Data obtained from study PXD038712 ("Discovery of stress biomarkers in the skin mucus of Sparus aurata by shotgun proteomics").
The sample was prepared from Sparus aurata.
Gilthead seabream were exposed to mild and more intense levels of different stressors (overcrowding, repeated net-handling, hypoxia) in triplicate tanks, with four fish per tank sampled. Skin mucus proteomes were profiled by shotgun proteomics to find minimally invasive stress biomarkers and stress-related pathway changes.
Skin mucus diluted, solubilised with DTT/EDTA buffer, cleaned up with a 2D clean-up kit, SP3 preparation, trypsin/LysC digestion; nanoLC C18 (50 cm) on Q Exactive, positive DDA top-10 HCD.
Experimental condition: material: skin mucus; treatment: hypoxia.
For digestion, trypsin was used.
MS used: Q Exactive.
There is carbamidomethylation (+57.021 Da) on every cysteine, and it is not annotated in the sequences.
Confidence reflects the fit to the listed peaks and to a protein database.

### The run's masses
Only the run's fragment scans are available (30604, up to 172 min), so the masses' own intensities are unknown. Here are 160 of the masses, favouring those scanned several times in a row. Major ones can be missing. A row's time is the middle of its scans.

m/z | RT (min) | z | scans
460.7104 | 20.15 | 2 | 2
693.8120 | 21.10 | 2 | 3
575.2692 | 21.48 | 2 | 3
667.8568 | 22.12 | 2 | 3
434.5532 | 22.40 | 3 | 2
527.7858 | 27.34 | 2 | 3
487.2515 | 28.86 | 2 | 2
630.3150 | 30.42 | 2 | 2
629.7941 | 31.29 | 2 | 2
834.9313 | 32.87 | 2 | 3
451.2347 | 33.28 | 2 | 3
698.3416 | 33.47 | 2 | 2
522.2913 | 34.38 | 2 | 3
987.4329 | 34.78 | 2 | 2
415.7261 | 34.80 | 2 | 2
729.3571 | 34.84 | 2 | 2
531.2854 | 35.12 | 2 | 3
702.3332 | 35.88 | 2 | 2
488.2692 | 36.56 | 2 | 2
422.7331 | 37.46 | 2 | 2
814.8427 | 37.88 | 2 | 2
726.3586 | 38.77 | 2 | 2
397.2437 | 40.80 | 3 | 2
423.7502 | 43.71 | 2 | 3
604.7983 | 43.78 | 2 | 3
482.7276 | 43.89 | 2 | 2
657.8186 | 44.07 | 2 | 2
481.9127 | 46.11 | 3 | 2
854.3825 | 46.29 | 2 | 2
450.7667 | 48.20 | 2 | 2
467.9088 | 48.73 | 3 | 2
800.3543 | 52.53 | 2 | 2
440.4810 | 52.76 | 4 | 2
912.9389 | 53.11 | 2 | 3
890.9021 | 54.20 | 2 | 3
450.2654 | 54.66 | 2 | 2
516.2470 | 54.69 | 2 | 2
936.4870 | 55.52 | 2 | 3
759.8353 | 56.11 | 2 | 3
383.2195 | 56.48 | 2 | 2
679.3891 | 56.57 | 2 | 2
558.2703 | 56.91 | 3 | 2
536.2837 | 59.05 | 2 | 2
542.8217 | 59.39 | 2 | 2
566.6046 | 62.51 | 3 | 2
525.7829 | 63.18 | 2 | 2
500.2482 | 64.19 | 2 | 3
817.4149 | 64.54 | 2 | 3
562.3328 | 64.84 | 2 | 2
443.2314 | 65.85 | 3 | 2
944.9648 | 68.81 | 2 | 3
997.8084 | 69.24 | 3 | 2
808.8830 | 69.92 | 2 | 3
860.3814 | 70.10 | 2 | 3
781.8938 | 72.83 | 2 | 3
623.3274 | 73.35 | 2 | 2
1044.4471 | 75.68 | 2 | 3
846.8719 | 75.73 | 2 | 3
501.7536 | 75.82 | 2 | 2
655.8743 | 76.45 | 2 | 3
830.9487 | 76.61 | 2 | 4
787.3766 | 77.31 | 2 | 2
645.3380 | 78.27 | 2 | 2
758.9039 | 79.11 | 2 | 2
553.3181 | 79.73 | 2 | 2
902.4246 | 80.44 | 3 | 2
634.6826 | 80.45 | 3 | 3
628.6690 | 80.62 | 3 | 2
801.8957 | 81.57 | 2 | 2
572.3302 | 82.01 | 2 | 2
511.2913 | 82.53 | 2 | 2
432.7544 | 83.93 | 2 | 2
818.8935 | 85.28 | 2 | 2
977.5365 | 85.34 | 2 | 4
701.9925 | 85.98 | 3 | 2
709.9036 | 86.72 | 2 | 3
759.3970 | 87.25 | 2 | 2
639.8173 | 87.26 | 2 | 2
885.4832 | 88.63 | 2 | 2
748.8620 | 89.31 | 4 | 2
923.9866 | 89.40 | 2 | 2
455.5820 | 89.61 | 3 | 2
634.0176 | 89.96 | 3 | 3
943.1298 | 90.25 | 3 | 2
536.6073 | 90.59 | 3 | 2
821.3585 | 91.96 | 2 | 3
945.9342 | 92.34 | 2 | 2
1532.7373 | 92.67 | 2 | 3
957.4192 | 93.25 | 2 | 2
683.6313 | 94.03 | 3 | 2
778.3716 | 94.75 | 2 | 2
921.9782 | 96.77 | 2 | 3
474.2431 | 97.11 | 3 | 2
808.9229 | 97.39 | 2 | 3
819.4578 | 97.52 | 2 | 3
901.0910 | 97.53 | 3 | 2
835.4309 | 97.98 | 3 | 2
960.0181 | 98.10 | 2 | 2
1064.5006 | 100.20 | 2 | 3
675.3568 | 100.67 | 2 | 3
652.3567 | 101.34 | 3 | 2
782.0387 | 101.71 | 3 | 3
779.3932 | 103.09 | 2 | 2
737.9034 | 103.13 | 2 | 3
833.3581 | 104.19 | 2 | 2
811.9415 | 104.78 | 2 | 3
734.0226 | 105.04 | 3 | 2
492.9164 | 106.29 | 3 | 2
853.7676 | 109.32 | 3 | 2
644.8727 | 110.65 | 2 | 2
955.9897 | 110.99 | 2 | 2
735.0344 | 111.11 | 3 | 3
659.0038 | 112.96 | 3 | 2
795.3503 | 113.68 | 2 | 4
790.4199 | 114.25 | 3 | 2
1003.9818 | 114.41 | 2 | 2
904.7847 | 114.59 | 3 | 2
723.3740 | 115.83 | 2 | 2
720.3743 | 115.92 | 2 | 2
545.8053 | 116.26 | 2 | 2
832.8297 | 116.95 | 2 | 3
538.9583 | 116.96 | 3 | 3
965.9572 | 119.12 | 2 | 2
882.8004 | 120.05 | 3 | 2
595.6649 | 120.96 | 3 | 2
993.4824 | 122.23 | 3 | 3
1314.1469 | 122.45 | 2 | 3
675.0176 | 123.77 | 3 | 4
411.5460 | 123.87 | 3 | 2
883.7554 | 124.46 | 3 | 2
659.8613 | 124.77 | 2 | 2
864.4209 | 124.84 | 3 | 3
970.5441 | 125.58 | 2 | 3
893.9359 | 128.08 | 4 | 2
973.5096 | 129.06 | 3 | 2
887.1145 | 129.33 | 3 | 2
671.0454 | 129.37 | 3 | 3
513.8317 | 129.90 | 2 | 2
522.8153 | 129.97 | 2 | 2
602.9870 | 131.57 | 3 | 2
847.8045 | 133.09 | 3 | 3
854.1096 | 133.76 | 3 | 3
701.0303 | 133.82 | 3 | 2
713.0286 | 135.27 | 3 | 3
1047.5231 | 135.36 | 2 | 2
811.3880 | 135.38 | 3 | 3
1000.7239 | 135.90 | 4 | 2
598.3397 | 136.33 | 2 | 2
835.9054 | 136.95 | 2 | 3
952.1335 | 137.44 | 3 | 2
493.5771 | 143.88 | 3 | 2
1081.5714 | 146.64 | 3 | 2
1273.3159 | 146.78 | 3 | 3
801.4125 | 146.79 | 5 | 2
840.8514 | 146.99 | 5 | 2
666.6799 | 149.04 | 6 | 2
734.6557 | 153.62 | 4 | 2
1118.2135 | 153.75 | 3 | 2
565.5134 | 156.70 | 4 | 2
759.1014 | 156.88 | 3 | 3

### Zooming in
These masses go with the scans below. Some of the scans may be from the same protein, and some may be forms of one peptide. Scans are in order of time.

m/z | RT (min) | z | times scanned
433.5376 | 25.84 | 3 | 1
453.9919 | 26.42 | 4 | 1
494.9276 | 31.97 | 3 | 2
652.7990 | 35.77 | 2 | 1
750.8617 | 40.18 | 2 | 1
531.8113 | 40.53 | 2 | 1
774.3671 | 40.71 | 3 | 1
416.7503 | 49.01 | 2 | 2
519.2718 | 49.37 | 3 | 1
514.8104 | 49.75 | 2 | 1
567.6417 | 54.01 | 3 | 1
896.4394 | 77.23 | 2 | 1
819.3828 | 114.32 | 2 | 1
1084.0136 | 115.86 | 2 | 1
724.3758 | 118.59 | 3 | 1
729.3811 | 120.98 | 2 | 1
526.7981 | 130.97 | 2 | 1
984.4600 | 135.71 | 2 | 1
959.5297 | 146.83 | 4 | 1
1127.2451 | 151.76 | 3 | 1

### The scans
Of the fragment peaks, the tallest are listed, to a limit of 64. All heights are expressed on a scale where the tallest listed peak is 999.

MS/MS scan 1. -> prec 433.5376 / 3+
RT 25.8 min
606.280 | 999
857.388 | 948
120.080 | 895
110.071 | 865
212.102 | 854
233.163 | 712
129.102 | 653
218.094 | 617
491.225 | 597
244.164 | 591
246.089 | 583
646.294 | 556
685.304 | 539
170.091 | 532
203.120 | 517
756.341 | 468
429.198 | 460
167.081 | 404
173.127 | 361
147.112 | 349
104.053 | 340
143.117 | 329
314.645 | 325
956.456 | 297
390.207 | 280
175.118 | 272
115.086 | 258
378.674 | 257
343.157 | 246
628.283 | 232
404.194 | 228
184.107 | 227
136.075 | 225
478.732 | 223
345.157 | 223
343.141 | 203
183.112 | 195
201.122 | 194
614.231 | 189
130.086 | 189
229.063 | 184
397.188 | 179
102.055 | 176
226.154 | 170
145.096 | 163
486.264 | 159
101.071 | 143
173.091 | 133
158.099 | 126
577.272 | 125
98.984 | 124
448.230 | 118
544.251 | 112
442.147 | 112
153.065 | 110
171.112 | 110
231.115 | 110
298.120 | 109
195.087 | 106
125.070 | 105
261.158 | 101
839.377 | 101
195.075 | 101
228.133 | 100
Peak assignments: 104.05 is imm(M); 110.07 is imm(H); 129.10 is y1-H2O; 130.09 is y1-NH3; 145.10 is int TA-CO; 147.11 is y1; 173.09 is int TA; 173.13 is int VT-CO; 183.11 is int VT-H2O; 184.11 is a2; 195.08 is b2-NH3; 195.09 is int GH; 201.12 is int VT; 203.12 is int MV-CO; 212.10 is b2; 218.09 is int NM-CO; 226.15 is y2-H2O; 231.12 is int MV; 244.16 is y2; 246.09 is int NM; 314.65 is y5^2+; 343.14 is b3; 343.16 is y6^2+; 345.16 is int NMV; 378.67 is y7^2+; 404.19 is y3; 429.20 is y8^2+; 442.15 is int GHSC; 478.73 is y9^2+; 491.23 is y4; 544.25 is y10^2+; 628.28 is y5; 685.30 is y6; 756.34 is y7; 839.38 is y8-H2O; 857.39 is y8; 956.46 is y9
Assignment: PNMVTAGHSCPK (confidence 0.90)
Protein: Fructose-bisphosphate aldolase (ALDOA, A0A671VEZ0)

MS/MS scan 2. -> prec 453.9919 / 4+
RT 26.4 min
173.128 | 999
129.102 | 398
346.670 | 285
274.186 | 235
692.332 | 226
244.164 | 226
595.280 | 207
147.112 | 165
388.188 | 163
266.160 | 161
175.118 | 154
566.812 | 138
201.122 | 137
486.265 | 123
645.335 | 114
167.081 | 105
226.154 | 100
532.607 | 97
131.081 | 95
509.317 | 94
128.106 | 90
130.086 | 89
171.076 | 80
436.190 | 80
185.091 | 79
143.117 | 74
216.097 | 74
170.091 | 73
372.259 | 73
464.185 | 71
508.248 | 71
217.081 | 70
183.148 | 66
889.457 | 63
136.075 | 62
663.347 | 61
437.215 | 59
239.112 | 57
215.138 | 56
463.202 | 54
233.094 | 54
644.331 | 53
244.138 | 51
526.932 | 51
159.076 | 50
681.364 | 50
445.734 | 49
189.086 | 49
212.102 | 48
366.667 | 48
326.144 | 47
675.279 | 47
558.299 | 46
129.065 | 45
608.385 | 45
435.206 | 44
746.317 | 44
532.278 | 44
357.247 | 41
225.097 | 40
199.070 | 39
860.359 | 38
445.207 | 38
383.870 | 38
Peak assignments: 129.10 is y1-H2O; 130.09 is y1-NH3; 147.11 is y1; 173.13 is a2; 201.12 is b2; 226.15 is y2-H2O; 244.16 is y2; 372.26 is y3; 509.32 is y4; 558.30 is y10-NH3^2+; 566.81 is y10^2+; 608.39 is y5
Assignment: SIQSQHPNANQVHKPK (confidence 0.90)
Protein: Crystallin beta-gamma domain containing 1a (crybg1a, A0A671W128)

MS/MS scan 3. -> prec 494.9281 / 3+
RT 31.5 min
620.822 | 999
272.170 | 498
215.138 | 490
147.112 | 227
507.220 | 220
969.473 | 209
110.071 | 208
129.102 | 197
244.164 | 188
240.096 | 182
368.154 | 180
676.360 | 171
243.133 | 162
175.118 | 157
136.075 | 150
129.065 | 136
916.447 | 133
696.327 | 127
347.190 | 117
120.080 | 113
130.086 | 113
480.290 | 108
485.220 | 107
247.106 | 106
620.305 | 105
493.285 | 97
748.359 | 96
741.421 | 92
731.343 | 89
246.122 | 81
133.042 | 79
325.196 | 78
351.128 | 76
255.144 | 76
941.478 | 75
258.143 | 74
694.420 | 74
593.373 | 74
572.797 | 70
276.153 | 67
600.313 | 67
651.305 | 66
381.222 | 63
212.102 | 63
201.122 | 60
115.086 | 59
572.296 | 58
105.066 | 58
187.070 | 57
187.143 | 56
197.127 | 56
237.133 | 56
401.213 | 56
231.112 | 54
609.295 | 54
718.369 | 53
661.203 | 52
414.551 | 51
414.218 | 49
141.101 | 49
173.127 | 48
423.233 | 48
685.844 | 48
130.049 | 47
Peak assignments: 136.08 is imm(Y); 175.12 is y1; 215.14 is a2; 243.13 is b2; 255.14 is y2-NH3; 272.17 is y2; 325.20 is int PAR; 401.21 is y3; 414.22 is y11^3+; 414.55 is y11^3+ 13C; 493.29 is int PARPA; 572.30 is y10^2+; 572.80 is y10^2+ 13C; 620.82 is y11^2+; 651.31 is y5; 748.36 is y6; 916.45 is y8
Assignment: LEPARPAPSYEPR (confidence 0.99)
Protein: NTR domain-containing protein (LOC115576906, A0A671YCB2)
Likely also present: CPCGEGETLVHPK, 3+, precursor 495.23. Ions: 147.11 is y1; 244.16 is y2; 381.22 is y3; 480.29 is y4; 593.37 is y5; 661.20 is b6; 694.42 is y6

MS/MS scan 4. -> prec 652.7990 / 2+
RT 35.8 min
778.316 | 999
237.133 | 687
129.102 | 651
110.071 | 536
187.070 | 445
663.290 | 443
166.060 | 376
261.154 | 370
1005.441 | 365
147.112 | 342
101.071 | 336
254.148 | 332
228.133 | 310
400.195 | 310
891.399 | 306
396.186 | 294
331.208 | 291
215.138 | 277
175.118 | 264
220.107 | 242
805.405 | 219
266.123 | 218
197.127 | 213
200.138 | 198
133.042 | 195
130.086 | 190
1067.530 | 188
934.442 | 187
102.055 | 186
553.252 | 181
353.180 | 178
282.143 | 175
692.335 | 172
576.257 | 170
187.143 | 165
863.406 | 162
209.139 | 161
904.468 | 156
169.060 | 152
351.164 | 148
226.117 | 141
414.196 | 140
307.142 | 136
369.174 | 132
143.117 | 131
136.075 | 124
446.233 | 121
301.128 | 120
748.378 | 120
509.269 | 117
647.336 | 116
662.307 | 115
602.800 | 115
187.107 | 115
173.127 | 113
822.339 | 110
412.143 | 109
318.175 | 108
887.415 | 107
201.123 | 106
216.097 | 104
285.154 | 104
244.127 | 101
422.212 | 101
Peak assignments: 102.06 is a1; 129.10 is y1-H2O; 130.09 is y1-NH3; 147.11 is y1; 169.06 is b2-H2O; 187.07 is b2; 244.13 is y2-NH3; 261.15 is y2; 282.14 is b3-H2O; 285.15 is int GIN; 396.19 is b4-H2O; 414.20 is b4; 509.27 is b5-H2O; 576.26 is y5; 663.29 is y6; 778.32 is y7; 891.40 is y8; 1005.44 is y9
Assignment: EGINIDSGEENK (confidence 0.99)
Protein: Crystallin beta-gamma domain containing 1a (crybg1a, A0A671W128)

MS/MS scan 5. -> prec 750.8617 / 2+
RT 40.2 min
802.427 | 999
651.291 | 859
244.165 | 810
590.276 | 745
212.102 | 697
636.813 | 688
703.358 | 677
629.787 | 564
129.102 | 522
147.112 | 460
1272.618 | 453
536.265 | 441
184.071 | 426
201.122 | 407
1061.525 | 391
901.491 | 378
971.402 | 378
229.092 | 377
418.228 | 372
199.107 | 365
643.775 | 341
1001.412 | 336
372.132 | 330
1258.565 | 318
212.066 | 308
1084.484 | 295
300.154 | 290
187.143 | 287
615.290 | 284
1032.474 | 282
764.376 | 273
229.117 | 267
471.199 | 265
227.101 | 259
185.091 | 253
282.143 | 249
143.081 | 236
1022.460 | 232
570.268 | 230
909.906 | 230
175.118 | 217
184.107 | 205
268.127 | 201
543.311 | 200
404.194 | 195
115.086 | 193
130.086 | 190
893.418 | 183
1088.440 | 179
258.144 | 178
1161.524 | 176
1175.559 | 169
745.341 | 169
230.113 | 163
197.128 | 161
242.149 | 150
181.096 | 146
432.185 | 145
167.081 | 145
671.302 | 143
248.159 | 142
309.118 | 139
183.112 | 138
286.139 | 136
Peak assignments: 129.10 is y1-H2O; 130.09 is y1-NH3; 147.11 is y1; 212.07 is b2-NH3; 229.09 is b2; 258.14 is y2-H2O; 286.14 is int IGD; 309.12 is b3-NH3; 372.13 is int PNC; 418.23 is y4; 471.20 is int PNCV; 570.27 is int PNCVV; 590.28 is y6; 636.81 is y12^2+; 703.36 is y7; 802.43 is y8; 893.42 is b8-H2O; 901.49 is y9; 1061.53 is y10; 1175.56 is y11; 1272.62 is y12
Assignment: NNPNCVVIGDAAEK (confidence 0.99)
Protein: Phospholysine phosphohistidine inorganic pyrophosphate phosphatase (LHPP, A0A671YB11)

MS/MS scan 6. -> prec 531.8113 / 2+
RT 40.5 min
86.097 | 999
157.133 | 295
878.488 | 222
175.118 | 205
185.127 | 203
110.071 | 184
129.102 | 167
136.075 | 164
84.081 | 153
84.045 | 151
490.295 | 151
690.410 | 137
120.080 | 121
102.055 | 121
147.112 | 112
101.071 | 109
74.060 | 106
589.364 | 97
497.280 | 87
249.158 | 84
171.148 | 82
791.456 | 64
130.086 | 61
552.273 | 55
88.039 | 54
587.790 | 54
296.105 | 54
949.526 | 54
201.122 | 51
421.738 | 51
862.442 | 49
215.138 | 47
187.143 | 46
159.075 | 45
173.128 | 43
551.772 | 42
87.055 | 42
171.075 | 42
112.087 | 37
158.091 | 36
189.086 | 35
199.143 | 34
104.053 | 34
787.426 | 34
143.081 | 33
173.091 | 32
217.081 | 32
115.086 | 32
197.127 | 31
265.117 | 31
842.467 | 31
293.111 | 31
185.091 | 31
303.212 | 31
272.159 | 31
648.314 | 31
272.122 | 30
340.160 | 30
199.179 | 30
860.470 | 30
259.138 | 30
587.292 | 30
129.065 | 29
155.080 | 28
Peak assignments: 74.06 is imm(T); 86.10 is imm(L/I); 112.09 is imm(R-NH3); 157.13 is a2; 158.09 is y1-NH3; 159.08 is int AS; 171.08 is int ST-H2O; 173.13 is int TV-CO; 175.12 is y1; 185.13 is b2; 187.14 is int TL-CO; 189.09 is int ST; 197.13 is int TL-H2O; 201.12 is int TV; 215.14 is int TL; 259.14 is y2-NH3; 272.16 is b3; 490.30 is y4; 589.36 is y5; 690.41 is y6; 791.46 is y7; 878.49 is y8; 949.53 is y9
Assignment: LASTTVTLTR (confidence 0.99)
Protein: NTR domain-containing protein (LOC115576906, A0A671YCB2)

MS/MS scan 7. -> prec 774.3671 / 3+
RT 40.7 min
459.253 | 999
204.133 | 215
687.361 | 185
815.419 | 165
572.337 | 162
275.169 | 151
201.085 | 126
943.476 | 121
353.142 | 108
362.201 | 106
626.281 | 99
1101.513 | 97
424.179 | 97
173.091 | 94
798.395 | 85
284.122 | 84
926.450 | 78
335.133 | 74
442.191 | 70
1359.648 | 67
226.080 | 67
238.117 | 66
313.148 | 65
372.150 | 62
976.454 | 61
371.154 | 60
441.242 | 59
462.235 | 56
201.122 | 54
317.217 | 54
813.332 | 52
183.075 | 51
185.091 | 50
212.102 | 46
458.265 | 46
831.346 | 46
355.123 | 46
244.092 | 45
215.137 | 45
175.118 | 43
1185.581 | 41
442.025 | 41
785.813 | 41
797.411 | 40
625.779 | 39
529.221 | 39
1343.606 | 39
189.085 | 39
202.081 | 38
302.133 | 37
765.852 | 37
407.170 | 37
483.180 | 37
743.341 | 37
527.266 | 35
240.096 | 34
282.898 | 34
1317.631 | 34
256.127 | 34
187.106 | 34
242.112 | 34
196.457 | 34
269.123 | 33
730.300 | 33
Peak assignments: 173.09 is a2; 183.08 is b2-H2O; 185.09 is int PS; 187.11 is y2-NH3; 189.09 is int TS; 201.09 is b2; 201.12 is int LS; 202.08 is int SN; 204.13 is y2; 215.14 is int TL; 238.12 is int PSA-H2O; 244.09 is int QD; 256.13 is int PSA; 275.17 is y3; 284.12 is b3-H2O; 302.13 is b3; 313.15 is int PSAG; 362.20 is y4; 371.15 is b4-H2O; 372.15 is int QQD; 441.24 is y5-H2O; 442.19 is b5-H2O; 459.25 is y5; 527.27 is y10-H2O^2+; 529.22 is b6-H2O; 572.34 is y6; 687.36 is y7; 730.30 is b8-H2O; 797.41 is y8-H2O; 798.40 is y8-NH3; 815.42 is y8; 831.35 is b9-H2O; 926.45 is y9-NH3; 943.48 is y9; 1185.58 is y11; 1359.65 is y13
Assignment: EATSASNSTLSSNQQQDLPSAGK (confidence 0.99)
Protein: Crystallin beta-gamma domain containing 1a (crybg1a, A0A671W128)

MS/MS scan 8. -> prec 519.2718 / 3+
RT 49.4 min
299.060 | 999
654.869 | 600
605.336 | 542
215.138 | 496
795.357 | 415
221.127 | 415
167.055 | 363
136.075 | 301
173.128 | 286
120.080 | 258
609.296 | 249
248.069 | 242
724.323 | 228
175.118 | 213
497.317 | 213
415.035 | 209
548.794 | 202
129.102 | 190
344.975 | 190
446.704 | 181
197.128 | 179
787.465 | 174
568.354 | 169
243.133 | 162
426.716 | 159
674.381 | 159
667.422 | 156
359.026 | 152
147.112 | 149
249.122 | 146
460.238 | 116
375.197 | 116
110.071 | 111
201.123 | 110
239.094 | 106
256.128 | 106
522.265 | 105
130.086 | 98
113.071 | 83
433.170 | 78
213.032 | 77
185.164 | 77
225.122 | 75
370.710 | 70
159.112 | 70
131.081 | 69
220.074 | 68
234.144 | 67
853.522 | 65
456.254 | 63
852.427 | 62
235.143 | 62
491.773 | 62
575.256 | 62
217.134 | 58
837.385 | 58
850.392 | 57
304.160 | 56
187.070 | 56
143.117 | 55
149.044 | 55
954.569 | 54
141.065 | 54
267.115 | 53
Peak assignments: 175.12 is y1; 220.07 is a2; 248.07 is b2; 370.71 is y6^2+; 426.72 is y7-NH3^2+; 456.25 is y4; 491.77 is y8^2+; 548.79 is y9^2+; 605.34 is y10^2+; 654.87 is y11^2+; 852.43 is y7-NH3
Assignment: SCVLNLEQRPSPR (confidence 0.99)
Protein: Sulfotransferase (LOC115570925, A0A671VI54)

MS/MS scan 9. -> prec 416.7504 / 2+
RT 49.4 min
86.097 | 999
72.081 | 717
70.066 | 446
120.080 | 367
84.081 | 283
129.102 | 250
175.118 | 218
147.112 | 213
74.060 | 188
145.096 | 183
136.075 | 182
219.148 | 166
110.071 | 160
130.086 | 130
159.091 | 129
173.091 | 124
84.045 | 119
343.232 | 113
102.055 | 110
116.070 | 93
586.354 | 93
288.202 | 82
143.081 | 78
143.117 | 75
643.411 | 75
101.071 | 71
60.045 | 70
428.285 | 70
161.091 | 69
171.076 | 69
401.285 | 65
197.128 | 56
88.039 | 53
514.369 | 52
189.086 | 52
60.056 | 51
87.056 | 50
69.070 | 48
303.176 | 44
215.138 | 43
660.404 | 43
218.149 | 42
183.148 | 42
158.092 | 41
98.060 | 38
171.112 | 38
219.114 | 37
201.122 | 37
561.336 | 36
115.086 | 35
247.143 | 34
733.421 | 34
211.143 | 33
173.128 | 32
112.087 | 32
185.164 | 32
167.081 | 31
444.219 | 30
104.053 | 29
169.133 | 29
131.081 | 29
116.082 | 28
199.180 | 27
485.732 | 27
Peak assignments: 70.07 is imm(P); 72.08 is imm(V); 74.06 is a1; 84.08 is imm(K-NH3); 120.08 is imm(F); 129.10 is y1-H2O; 130.09 is y1-NH3; 145.10 is a2; 147.11 is y1; 173.09 is b2; 343.23 is y3; 561.34 is y5; 660.40 is y6
Assignment: TAVAFPVK (confidence 0.70); alternatively VFASPLAK (confidence 0.10); alternatively anything else (confidence 0.20)
More than one peptide fits the precursor and some of the fragments.
Protein: NADH:ubiquinone oxidoreductase subunit V3 (LOC115587989, A0A671TPW3), if the peptide is right

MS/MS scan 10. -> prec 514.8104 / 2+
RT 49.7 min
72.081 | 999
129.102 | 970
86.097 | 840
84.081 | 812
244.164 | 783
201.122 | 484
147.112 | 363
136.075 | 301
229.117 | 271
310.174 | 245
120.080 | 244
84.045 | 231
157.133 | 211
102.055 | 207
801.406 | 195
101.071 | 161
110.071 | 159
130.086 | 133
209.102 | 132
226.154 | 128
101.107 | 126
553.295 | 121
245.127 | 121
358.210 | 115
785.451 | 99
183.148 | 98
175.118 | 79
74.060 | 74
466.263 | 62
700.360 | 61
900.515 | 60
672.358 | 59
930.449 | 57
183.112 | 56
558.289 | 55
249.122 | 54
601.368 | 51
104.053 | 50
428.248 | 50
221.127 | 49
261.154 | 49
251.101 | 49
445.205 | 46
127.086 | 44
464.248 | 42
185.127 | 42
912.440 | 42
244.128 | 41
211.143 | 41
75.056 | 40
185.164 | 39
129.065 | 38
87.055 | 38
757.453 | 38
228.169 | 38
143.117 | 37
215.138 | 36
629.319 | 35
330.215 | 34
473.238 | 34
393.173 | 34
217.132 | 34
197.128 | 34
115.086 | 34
Peak assignments: 72.08 is imm(V); 84.05 is imm(E-H2O); 84.08 is imm(K-NH3); 86.10 is imm(L/I); 101.11 is a1; 102.06 is imm(E); 120.08 is imm(F); 129.10 is y1-H2O; 130.09 is y1-NH3; 147.11 is y1; 211.14 is b2-NH3; 226.15 is y2-H2O; 228.17 is b2; 244.16 is y2; 358.21 is int PFI; 428.25 is b4; 445.21 is int EAPF; 601.37 is y5; 757.45 is a7; 785.45 is b7; 900.52 is y8
Assignment: KVEAPFIPK (confidence 0.70); alternatively KVEAPFLPK (confidence 0.25)
The I/L forms fit the peaks equally well.
Protein: cAMP-dependent protein kinase catalytic subunit alpha (prkacaa, A0A671YYW3)

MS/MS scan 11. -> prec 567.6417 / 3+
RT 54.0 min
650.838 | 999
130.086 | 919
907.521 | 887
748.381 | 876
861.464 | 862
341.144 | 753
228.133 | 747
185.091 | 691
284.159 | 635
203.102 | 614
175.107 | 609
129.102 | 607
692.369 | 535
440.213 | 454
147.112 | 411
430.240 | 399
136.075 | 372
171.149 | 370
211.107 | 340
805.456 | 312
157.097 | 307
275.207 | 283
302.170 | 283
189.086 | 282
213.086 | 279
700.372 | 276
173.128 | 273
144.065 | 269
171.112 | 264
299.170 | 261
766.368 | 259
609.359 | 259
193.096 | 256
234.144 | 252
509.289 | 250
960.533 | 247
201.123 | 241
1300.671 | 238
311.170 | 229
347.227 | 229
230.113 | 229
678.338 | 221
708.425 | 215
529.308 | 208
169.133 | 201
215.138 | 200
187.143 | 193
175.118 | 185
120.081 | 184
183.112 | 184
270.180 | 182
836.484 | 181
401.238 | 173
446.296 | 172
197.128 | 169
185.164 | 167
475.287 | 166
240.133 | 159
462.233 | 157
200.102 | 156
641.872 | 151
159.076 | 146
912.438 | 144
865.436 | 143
Peak assignments: 129.10 is y1-H2O; 130.09 is y1-NH3; 147.11 is y1; 175.11 is a2; 185.09 is b2-H2O; 203.10 is b2; 270.18 is int VLG; 275.21 is y2; 284.16 is b3-H2O; 302.17 is b3; 341.14 is int PDQ; 401.24 is b4; 440.21 is int VPDQ; 475.29 is y4; 650.84 is y12^2+; 700.37 is y13^2+; 748.38 is y7; 861.46 is y8; 960.53 is y9; 1300.67 is y12
Assignment: TTVVPDQVLGTDAEKK (confidence 0.99)
Protein: Crystallin beta-gamma domain containing 1a (crybg1a, A0A671W128)
Likely also present: VQAQVYVLSK, 2+, precursor 567.83. Ions: 228.13 is b2; 234.14 is y2; 299.17 is b3; 347.23 is y3; 446.30 is y4; 609.36 is y5; 708.43 is y6; 836.48 is y7; 907.52 is y8

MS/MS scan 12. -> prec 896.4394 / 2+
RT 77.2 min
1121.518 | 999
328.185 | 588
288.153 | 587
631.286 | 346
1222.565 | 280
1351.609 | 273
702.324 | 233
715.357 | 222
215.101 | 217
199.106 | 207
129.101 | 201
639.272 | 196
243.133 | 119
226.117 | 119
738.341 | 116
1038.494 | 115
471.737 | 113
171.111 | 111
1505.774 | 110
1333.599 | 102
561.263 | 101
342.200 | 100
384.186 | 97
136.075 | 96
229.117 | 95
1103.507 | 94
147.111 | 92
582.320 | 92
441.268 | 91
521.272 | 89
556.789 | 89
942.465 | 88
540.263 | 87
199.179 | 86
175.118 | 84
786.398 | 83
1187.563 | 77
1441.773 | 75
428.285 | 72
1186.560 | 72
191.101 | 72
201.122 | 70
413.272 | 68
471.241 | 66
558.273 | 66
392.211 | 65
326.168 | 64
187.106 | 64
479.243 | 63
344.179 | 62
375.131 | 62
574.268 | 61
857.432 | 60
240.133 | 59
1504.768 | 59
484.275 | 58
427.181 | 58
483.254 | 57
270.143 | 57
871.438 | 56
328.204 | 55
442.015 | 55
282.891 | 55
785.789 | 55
Peak assignments: 129.10 is y1-H2O; 147.11 is y1; 171.11 is int AV; 187.11 is a2; 199.11 is int TP; 201.12 is int DL-CO; 215.10 is b2; 226.12 is int PQ; 229.12 is int DL; 243.13 is int IE; 288.15 is y3-NH3; 326.17 is int IET-H2O; 328.19 is b3; 342.20 is int DLI; 344.18 is int IET; 384.19 is int PQSA; 392.21 is y4; 413.27 is a4; 441.27 is b4; 471.24 is int DLIE; 479.24 is y5; 483.25 is int PQSAV; 561.26 is y11^2+; 639.27 is y6; 738.34 is y7; 1103.51 is y11-H2O; 1121.52 is y11; 1222.57 is y12; 1333.60 is y13-H2O; 1351.61 is y13
Assignment: VDLIETPQSAVCSSASK (confidence 0.99)
Protein: NTR domain-containing protein (LOC115576906, A0A671YCB2)

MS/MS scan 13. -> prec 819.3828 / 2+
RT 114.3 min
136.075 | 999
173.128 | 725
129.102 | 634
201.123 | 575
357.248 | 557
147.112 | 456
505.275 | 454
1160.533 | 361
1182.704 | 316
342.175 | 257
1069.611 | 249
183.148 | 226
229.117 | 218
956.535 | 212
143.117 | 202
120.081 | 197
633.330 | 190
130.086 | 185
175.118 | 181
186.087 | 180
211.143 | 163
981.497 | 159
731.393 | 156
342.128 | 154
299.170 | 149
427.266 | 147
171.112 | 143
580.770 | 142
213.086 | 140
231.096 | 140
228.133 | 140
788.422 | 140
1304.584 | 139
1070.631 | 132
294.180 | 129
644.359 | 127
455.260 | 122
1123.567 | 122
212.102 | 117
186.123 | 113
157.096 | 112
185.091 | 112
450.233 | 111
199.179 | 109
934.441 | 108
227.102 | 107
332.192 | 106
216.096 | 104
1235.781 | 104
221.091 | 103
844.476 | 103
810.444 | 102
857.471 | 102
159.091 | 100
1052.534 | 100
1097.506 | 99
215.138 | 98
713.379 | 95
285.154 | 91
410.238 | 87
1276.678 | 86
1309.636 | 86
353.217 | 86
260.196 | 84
Peak assignments: 120.08 is imm(F); 129.10 is y1-H2O; 130.09 is y1-NH3; 136.08 is imm(Y); 143.12 is a2; 147.11 is y1; 159.09 is imm(W); 171.11 is b2; 294.18 is y2; 342.13 is int PED; 505.28 is y4; 580.77 is y10^2+; 633.33 is y6; 934.44 is y8; 1160.53 is y10; 1304.58 is y12
Assignment: GLYGSPEDWGAPNFK (confidence 0.99)
Protein: Crystallin beta-gamma domain containing 1a (crybg1a, A0A671W128)
Likely also present: GVQGIIIVNSEGIPIK, 2+, precursor 818.98. Ions: 157.10 is b2; 260.20 is y2; 285.15 is b3; 342.18 is b4; 357.25 is y3; 455.26 is b5; 857.47 is y8; 956.54 is y9; 1182.70 is y11

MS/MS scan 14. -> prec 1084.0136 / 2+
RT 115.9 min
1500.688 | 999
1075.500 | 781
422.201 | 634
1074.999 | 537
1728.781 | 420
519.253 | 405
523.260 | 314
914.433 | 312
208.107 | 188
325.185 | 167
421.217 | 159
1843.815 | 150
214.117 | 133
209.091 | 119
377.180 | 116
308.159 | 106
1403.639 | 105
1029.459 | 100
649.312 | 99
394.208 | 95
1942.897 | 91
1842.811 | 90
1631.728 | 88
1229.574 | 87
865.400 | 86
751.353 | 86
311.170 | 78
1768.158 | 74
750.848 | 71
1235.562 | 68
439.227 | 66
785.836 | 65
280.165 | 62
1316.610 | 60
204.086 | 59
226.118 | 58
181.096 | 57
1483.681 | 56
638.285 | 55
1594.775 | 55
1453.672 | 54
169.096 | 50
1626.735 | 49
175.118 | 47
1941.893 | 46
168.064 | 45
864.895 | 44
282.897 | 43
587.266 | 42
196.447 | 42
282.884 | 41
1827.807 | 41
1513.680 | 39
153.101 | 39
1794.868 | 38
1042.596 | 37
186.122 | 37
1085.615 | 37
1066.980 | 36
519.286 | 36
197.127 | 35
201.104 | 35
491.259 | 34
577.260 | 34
Peak assignments: 175.12 is y1; 186.12 is int VN-CO; 197.13 is int PV; 208.11 is b2-H2O; 209.09 is b2-NH3; 214.12 is int VN; 226.12 is b2; 308.16 is b3-NH3; 311.17 is int PVN; 325.19 is b3; 421.22 is b4-H2O; 422.20 is b4-NH3; 439.23 is b4; 519.25 is b5-NH3; 523.26 is y4; 587.27 is int PSSSLD; 638.29 is y5; 649.31 is b6-H2O; 750.85 is y13^2+; 751.35 is y13^2+ 13C; 864.90 is y15^2+; 865.40 is y15^2+ 13C; 914.43 is y7; 1029.46 is y8; 1075.00 is p-H2O^2+; 1075.50 is p-NH3^2+; 1229.57 is y10; 1235.56 is b12-H2O; 1316.61 is y11; 1403.64 is y12; 1500.69 is y13; 1626.74 is b15-H2O; 1631.73 is y14; 1728.78 is y15; 1842.81 is y16; 1843.82 is y16 13C; 1941.89 is y17; 1942.90 is y17 13C
Assignment: QPVNPMPSSSLDYLDNAYR (confidence 0.99)
Protein: N-acetylglucosamine-6-sulfatase (gnsb, A0A671YUG8)

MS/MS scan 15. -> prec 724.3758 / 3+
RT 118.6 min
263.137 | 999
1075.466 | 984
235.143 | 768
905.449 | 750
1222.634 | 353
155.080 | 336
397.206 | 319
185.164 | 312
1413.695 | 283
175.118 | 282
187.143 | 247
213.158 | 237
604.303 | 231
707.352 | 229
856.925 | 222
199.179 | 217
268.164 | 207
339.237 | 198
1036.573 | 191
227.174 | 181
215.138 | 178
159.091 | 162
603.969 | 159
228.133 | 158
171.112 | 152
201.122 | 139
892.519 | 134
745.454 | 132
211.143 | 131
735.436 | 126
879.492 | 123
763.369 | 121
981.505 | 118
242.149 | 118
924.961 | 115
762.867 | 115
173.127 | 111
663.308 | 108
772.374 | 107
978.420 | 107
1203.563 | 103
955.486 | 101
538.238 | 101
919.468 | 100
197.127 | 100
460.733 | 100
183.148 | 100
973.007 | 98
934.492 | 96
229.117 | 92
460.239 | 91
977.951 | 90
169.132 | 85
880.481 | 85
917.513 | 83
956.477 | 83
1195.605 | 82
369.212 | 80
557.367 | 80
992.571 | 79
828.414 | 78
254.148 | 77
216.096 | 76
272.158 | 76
Peak assignments: 155.08 is int PG; 169.13 is int VP-CO; 171.11 is int GI; 175.12 is y1; 183.15 is int PL-CO; 197.13 is int VP; 211.14 is int PL; 235.14 is a2; 254.15 is int VPG; 263.14 is b2; 268.16 is int PGI; 339.24 is int PLK; 397.21 is int PGIE; 538.24 is y9^2+; 603.97 is y16^3+; 604.30 is y16^3+ 13C; 663.31 is y5; 707.35 is y12^2+; 762.87 is y13-H2O^2+; 763.37 is y13-H2O^2+ 13C; 828.41 is y14^2+; 856.93 is y15^2+; 905.45 is y16^2+; 978.42 is y8; 1075.47 is y9; 1203.56 is y10; 1413.70 is y12
Assignment: VYVPGIEPLKPGEELEMDR (confidence 0.99)
Protein: Glutamate-rich WD repeat-containing protein 1 (GRWD1, A0A671XLD4)

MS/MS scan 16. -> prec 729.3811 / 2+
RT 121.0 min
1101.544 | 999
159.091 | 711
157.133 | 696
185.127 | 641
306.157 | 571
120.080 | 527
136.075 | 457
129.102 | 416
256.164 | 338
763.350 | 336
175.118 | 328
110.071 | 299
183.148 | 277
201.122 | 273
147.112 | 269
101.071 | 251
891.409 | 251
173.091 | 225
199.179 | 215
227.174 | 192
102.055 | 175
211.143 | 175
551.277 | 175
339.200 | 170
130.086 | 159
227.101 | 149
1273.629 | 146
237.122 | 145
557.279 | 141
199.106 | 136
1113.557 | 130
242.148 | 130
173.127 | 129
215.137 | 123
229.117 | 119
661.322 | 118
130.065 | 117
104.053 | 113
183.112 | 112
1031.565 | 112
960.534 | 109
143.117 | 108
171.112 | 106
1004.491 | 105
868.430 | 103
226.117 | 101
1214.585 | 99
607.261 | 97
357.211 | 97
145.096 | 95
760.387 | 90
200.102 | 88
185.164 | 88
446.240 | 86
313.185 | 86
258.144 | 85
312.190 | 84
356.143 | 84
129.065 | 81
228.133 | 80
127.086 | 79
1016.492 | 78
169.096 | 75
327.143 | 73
Peak assignments: 101.07 is imm(Q); 104.05 is imm(M); 145.10 is int AT-CO; 157.13 is a2; 159.09 is imm(W); 171.11 is int TP-CO; 173.09 is int AT; 175.12 is y1; 183.15 is int PI-CO; 185.13 is b2; 199.11 is int TP; 211.14 is int PI; 242.15 is int IQ; 256.16 is b3; 306.16 is y2; 312.19 is int TPI; 339.20 is b4-H2O; 357.21 is b4; 551.28 is y9^2+; 607.26 is y4; 763.35 is y6; 891.41 is y7; 1004.49 is y8; 1101.54 is y9; 1273.63 is y11
Assignment: AIATPIQGVWDMR (confidence 0.99)
Protein: Argonaute RISC catalytic component 2 (AGO2, A0A671X3H3)

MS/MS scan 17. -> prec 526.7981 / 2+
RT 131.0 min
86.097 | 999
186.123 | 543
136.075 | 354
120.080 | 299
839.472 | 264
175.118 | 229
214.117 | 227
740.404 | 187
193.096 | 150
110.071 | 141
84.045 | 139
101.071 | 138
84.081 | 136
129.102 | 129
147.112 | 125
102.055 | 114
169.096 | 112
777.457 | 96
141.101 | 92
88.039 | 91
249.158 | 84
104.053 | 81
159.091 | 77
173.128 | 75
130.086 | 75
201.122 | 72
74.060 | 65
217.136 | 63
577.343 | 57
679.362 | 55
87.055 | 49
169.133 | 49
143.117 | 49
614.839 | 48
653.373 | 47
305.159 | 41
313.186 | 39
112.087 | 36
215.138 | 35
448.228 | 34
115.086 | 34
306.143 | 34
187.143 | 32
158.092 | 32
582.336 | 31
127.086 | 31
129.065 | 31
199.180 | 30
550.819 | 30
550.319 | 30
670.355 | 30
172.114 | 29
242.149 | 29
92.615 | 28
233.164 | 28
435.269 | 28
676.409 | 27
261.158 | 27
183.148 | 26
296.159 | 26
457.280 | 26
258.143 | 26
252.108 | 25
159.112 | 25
Peak assignments: 86.10 is imm(L/I); 87.06 is a1; 112.09 is imm(R-NH3); 120.08 is imm(F); 158.09 is y1-NH3; 175.12 is y1; 186.12 is a2; 214.12 is b2; 233.16 is int FL-CO; 258.14 is int VSA; 261.16 is int FL; 296.16 is b3-NH3; 305.16 is y2-NH3; 306.14 is int SAF; 313.19 is b3; 435.27 is y3; 582.34 is y4; 653.37 is y5; 740.40 is y6; 839.47 is y7
Assignment: NVVSAFLFR (confidence 0.99)
Protein: N-acylethanolamine-hydrolyzing acid amidase (LOC115582598, A0A671X4U9)

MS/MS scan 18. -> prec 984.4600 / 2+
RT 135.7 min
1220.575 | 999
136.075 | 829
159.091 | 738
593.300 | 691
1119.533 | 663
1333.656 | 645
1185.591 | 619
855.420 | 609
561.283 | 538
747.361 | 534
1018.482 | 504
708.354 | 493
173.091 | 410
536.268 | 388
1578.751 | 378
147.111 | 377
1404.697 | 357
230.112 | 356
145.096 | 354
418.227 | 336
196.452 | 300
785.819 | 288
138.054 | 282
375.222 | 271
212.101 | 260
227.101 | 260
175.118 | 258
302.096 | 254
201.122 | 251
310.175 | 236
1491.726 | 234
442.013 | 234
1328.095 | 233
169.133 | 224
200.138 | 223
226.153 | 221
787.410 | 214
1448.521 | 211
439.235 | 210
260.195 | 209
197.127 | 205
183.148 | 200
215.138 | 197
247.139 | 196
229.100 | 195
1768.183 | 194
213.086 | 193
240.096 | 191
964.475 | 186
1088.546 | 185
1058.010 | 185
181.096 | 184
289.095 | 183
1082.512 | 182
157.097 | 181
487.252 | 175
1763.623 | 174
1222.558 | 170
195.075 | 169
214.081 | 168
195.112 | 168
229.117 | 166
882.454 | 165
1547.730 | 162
Peak assignments: 136.08 is imm(Y); 145.10 is a2; 147.11 is y1; 173.09 is b2; 197.13 is int LT-H2O; 201.12 is int DL-CO; 212.10 is b3-H2O; 215.14 is int LT; 229.12 is int DL; 230.11 is b3; 260.20 is y2; 289.10 is int AGC; 302.10 is int GED; 375.22 is y3; 561.28 is y5; 708.35 is y6; 855.42 is y7; 1018.48 is y8; 1119.53 is y9; 1220.58 is y10; 1333.66 is y11; 1404.70 is y12; 1491.73 is y13; 1578.75 is y14
Assignment: TAGCSSALTTYFFGEDLK (confidence 0.99)
Protein: Calcium uptake protein 1, mitochondrial (MICU1, A0A671YSS3)

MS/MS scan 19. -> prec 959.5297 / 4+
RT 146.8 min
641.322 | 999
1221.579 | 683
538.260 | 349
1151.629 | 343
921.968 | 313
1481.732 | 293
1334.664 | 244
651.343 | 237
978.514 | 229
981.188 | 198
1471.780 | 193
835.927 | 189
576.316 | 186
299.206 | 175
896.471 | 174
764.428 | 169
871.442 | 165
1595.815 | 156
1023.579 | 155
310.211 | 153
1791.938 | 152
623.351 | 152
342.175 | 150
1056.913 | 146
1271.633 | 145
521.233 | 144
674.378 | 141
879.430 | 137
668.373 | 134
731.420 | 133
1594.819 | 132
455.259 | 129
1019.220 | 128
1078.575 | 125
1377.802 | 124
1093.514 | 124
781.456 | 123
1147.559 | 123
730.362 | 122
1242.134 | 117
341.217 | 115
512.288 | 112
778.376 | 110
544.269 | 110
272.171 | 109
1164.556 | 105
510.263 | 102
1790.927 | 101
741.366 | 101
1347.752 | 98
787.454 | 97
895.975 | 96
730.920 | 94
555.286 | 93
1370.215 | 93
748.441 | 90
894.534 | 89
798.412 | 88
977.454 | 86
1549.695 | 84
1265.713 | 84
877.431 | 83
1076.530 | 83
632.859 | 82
Peak assignments: 310.21 is int PLV; 341.22 is int NIL; 342.18 is int NNI; 455.26 is int NNIL; 538.26 is b6-NH3; 544.27 is y6; 555.29 is b6; 641.32 is y7; 651.34 is b7-NH3; 668.37 is b7; 741.37 is y15^2+; 764.43 is b8-NH3; 778.38 is y8; 781.46 is b8; 879.43 is y9; 894.53 is b9; 895.98 is y18^2+; 896.47 is y18^2+ 13C; 978.51 is y10; 981.19 is y28^3+; 1093.51 is y11; 1164.56 is y12; 1221.58 is y13; 1334.66 is y14; 1481.73 is y15; 1594.82 is y16; 1595.82 is y16 13C; 1790.93 is y18; 1791.94 is y18 13C
Assignment: LGGVNNILLPQGRPLVFQQPVIFLGADVTHPPAGDGK (confidence 0.90)
Protein: Argonaute RISC catalytic component 2 (AGO2, A0A671X3H3)

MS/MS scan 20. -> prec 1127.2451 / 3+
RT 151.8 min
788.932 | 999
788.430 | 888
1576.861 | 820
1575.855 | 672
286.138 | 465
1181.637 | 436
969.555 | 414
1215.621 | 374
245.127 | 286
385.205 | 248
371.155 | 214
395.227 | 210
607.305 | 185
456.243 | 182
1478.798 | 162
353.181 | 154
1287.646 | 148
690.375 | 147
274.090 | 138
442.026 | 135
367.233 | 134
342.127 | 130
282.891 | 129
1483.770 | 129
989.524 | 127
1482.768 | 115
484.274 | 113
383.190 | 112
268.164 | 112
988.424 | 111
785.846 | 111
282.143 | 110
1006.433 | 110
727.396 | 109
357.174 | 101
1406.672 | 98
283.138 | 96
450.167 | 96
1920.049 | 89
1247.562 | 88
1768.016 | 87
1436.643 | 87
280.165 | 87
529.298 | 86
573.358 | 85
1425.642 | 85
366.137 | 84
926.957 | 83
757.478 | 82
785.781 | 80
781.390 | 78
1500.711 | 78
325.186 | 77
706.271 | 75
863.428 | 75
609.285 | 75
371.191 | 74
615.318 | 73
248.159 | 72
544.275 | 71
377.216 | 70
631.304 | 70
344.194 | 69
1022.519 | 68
Peak assignments: 268.16 is int VAP; 282.14 is int PPS; 286.14 is b3; 342.13 is int PDE; 344.19 is int PFV; 383.19 is int VAPD; 385.21 is b4; 395.23 is int PPSI; 456.24 is b5; 573.36 is y5; 607.31 is int PPSIPD; 609.29 is int PDPDAI; 757.48 is y7; 788.43 is y15^2+; 788.93 is y15^2+ 13C; 969.56 is y9; 1181.64 is y11; 1478.80 is y14; 1575.86 is y15; 1576.86 is y15 13C
Assignment: DVAVAPDESFESLTPFVPPSIPDPDAILLEAK (confidence 0.90)
Protein: TAP binding protein like (tapbpl, A0A671WL64)

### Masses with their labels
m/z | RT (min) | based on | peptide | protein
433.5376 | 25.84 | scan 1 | PNMVTAGHSCPK | ALDOA
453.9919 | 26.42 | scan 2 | SIQSQHPNANQVHKPK | crybg1a
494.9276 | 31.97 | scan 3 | LEPARPAPSYEPR | NTR domain-containing protein (A0A671YCB2)
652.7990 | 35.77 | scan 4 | EGINIDSGEENK | crybg1a
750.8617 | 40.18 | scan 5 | NNPNCVVIGDAAEK | LHPP
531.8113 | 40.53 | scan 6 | LASTTVTLTR | NTR domain-containing protein (A0A671YCB2)
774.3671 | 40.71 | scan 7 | EATSASNSTLSSNQQQDLPSAGK | crybg1a
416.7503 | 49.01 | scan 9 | TAVAFPVK (uncertain) | NADH:ubiquinone oxidoreductase subunit V3 (A0A671TPW3), if the peptide is right
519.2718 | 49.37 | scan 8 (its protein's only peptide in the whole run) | SCVLNLEQRPSPR | Sulfotransferase (A0A671VI54) (rests on one peptide)
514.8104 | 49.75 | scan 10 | KVEAPFIPK (I or L uncertain) | prkacaa
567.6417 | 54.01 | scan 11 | TTVVPDQVLGTDAEKK | crybg1a
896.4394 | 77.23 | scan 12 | VDLIETPQSAVCSSASK | NTR domain-containing protein (A0A671YCB2)
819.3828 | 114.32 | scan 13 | GLYGSPEDWGAPNFK | crybg1a
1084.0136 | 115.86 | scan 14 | QPVNPMPSSSLDYLDNAYR | gnsb
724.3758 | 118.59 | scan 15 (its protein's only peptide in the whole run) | VYVPGIEPLKPGEELEMDR | GRWD1 (rests on one peptide)
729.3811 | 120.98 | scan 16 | AIATPIQGVWDMR | AGO2
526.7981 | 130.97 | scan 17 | NVVSAFLFR | N-acylethanolamine-hydrolyzing acid amidase (A0A671X4U9)
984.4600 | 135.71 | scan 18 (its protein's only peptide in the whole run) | TAGCSSALTTYFFGEDLK | MICU1 (rests on one peptide)
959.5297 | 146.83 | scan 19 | LGGVNNILLPQGRPLVFQQPVIFLGADVTHPPAGDGK | AGO2
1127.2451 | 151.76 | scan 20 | DVAVAPDESFESLTPFVPPSIPDPDAILLEAK | tapbpl

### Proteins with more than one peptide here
- Scans 2, 4, 7, 11 and 13: 5 peptides of Crystallin beta-gamma domain containing 1a (crybg1a, A0A671W128). These scans cover residues 414-429, 612-627, 1783-1794, 1830-1852 and 2328-2342 of its 2667 residues.
- Scans 3, 6 and 12: 3 peptides of NTR domain-containing protein (LOC115576906, A0A671YCB2). These scans cover residues 66-75, 505-517 and 766-782 of its 1373 residues.
- Scans 16 and 19: 2 peptides of Argonaute RISC catalytic component 2 (AGO2, A0A671X3H3). These scans cover residues 426-438 and 571-607 of its 814 residues.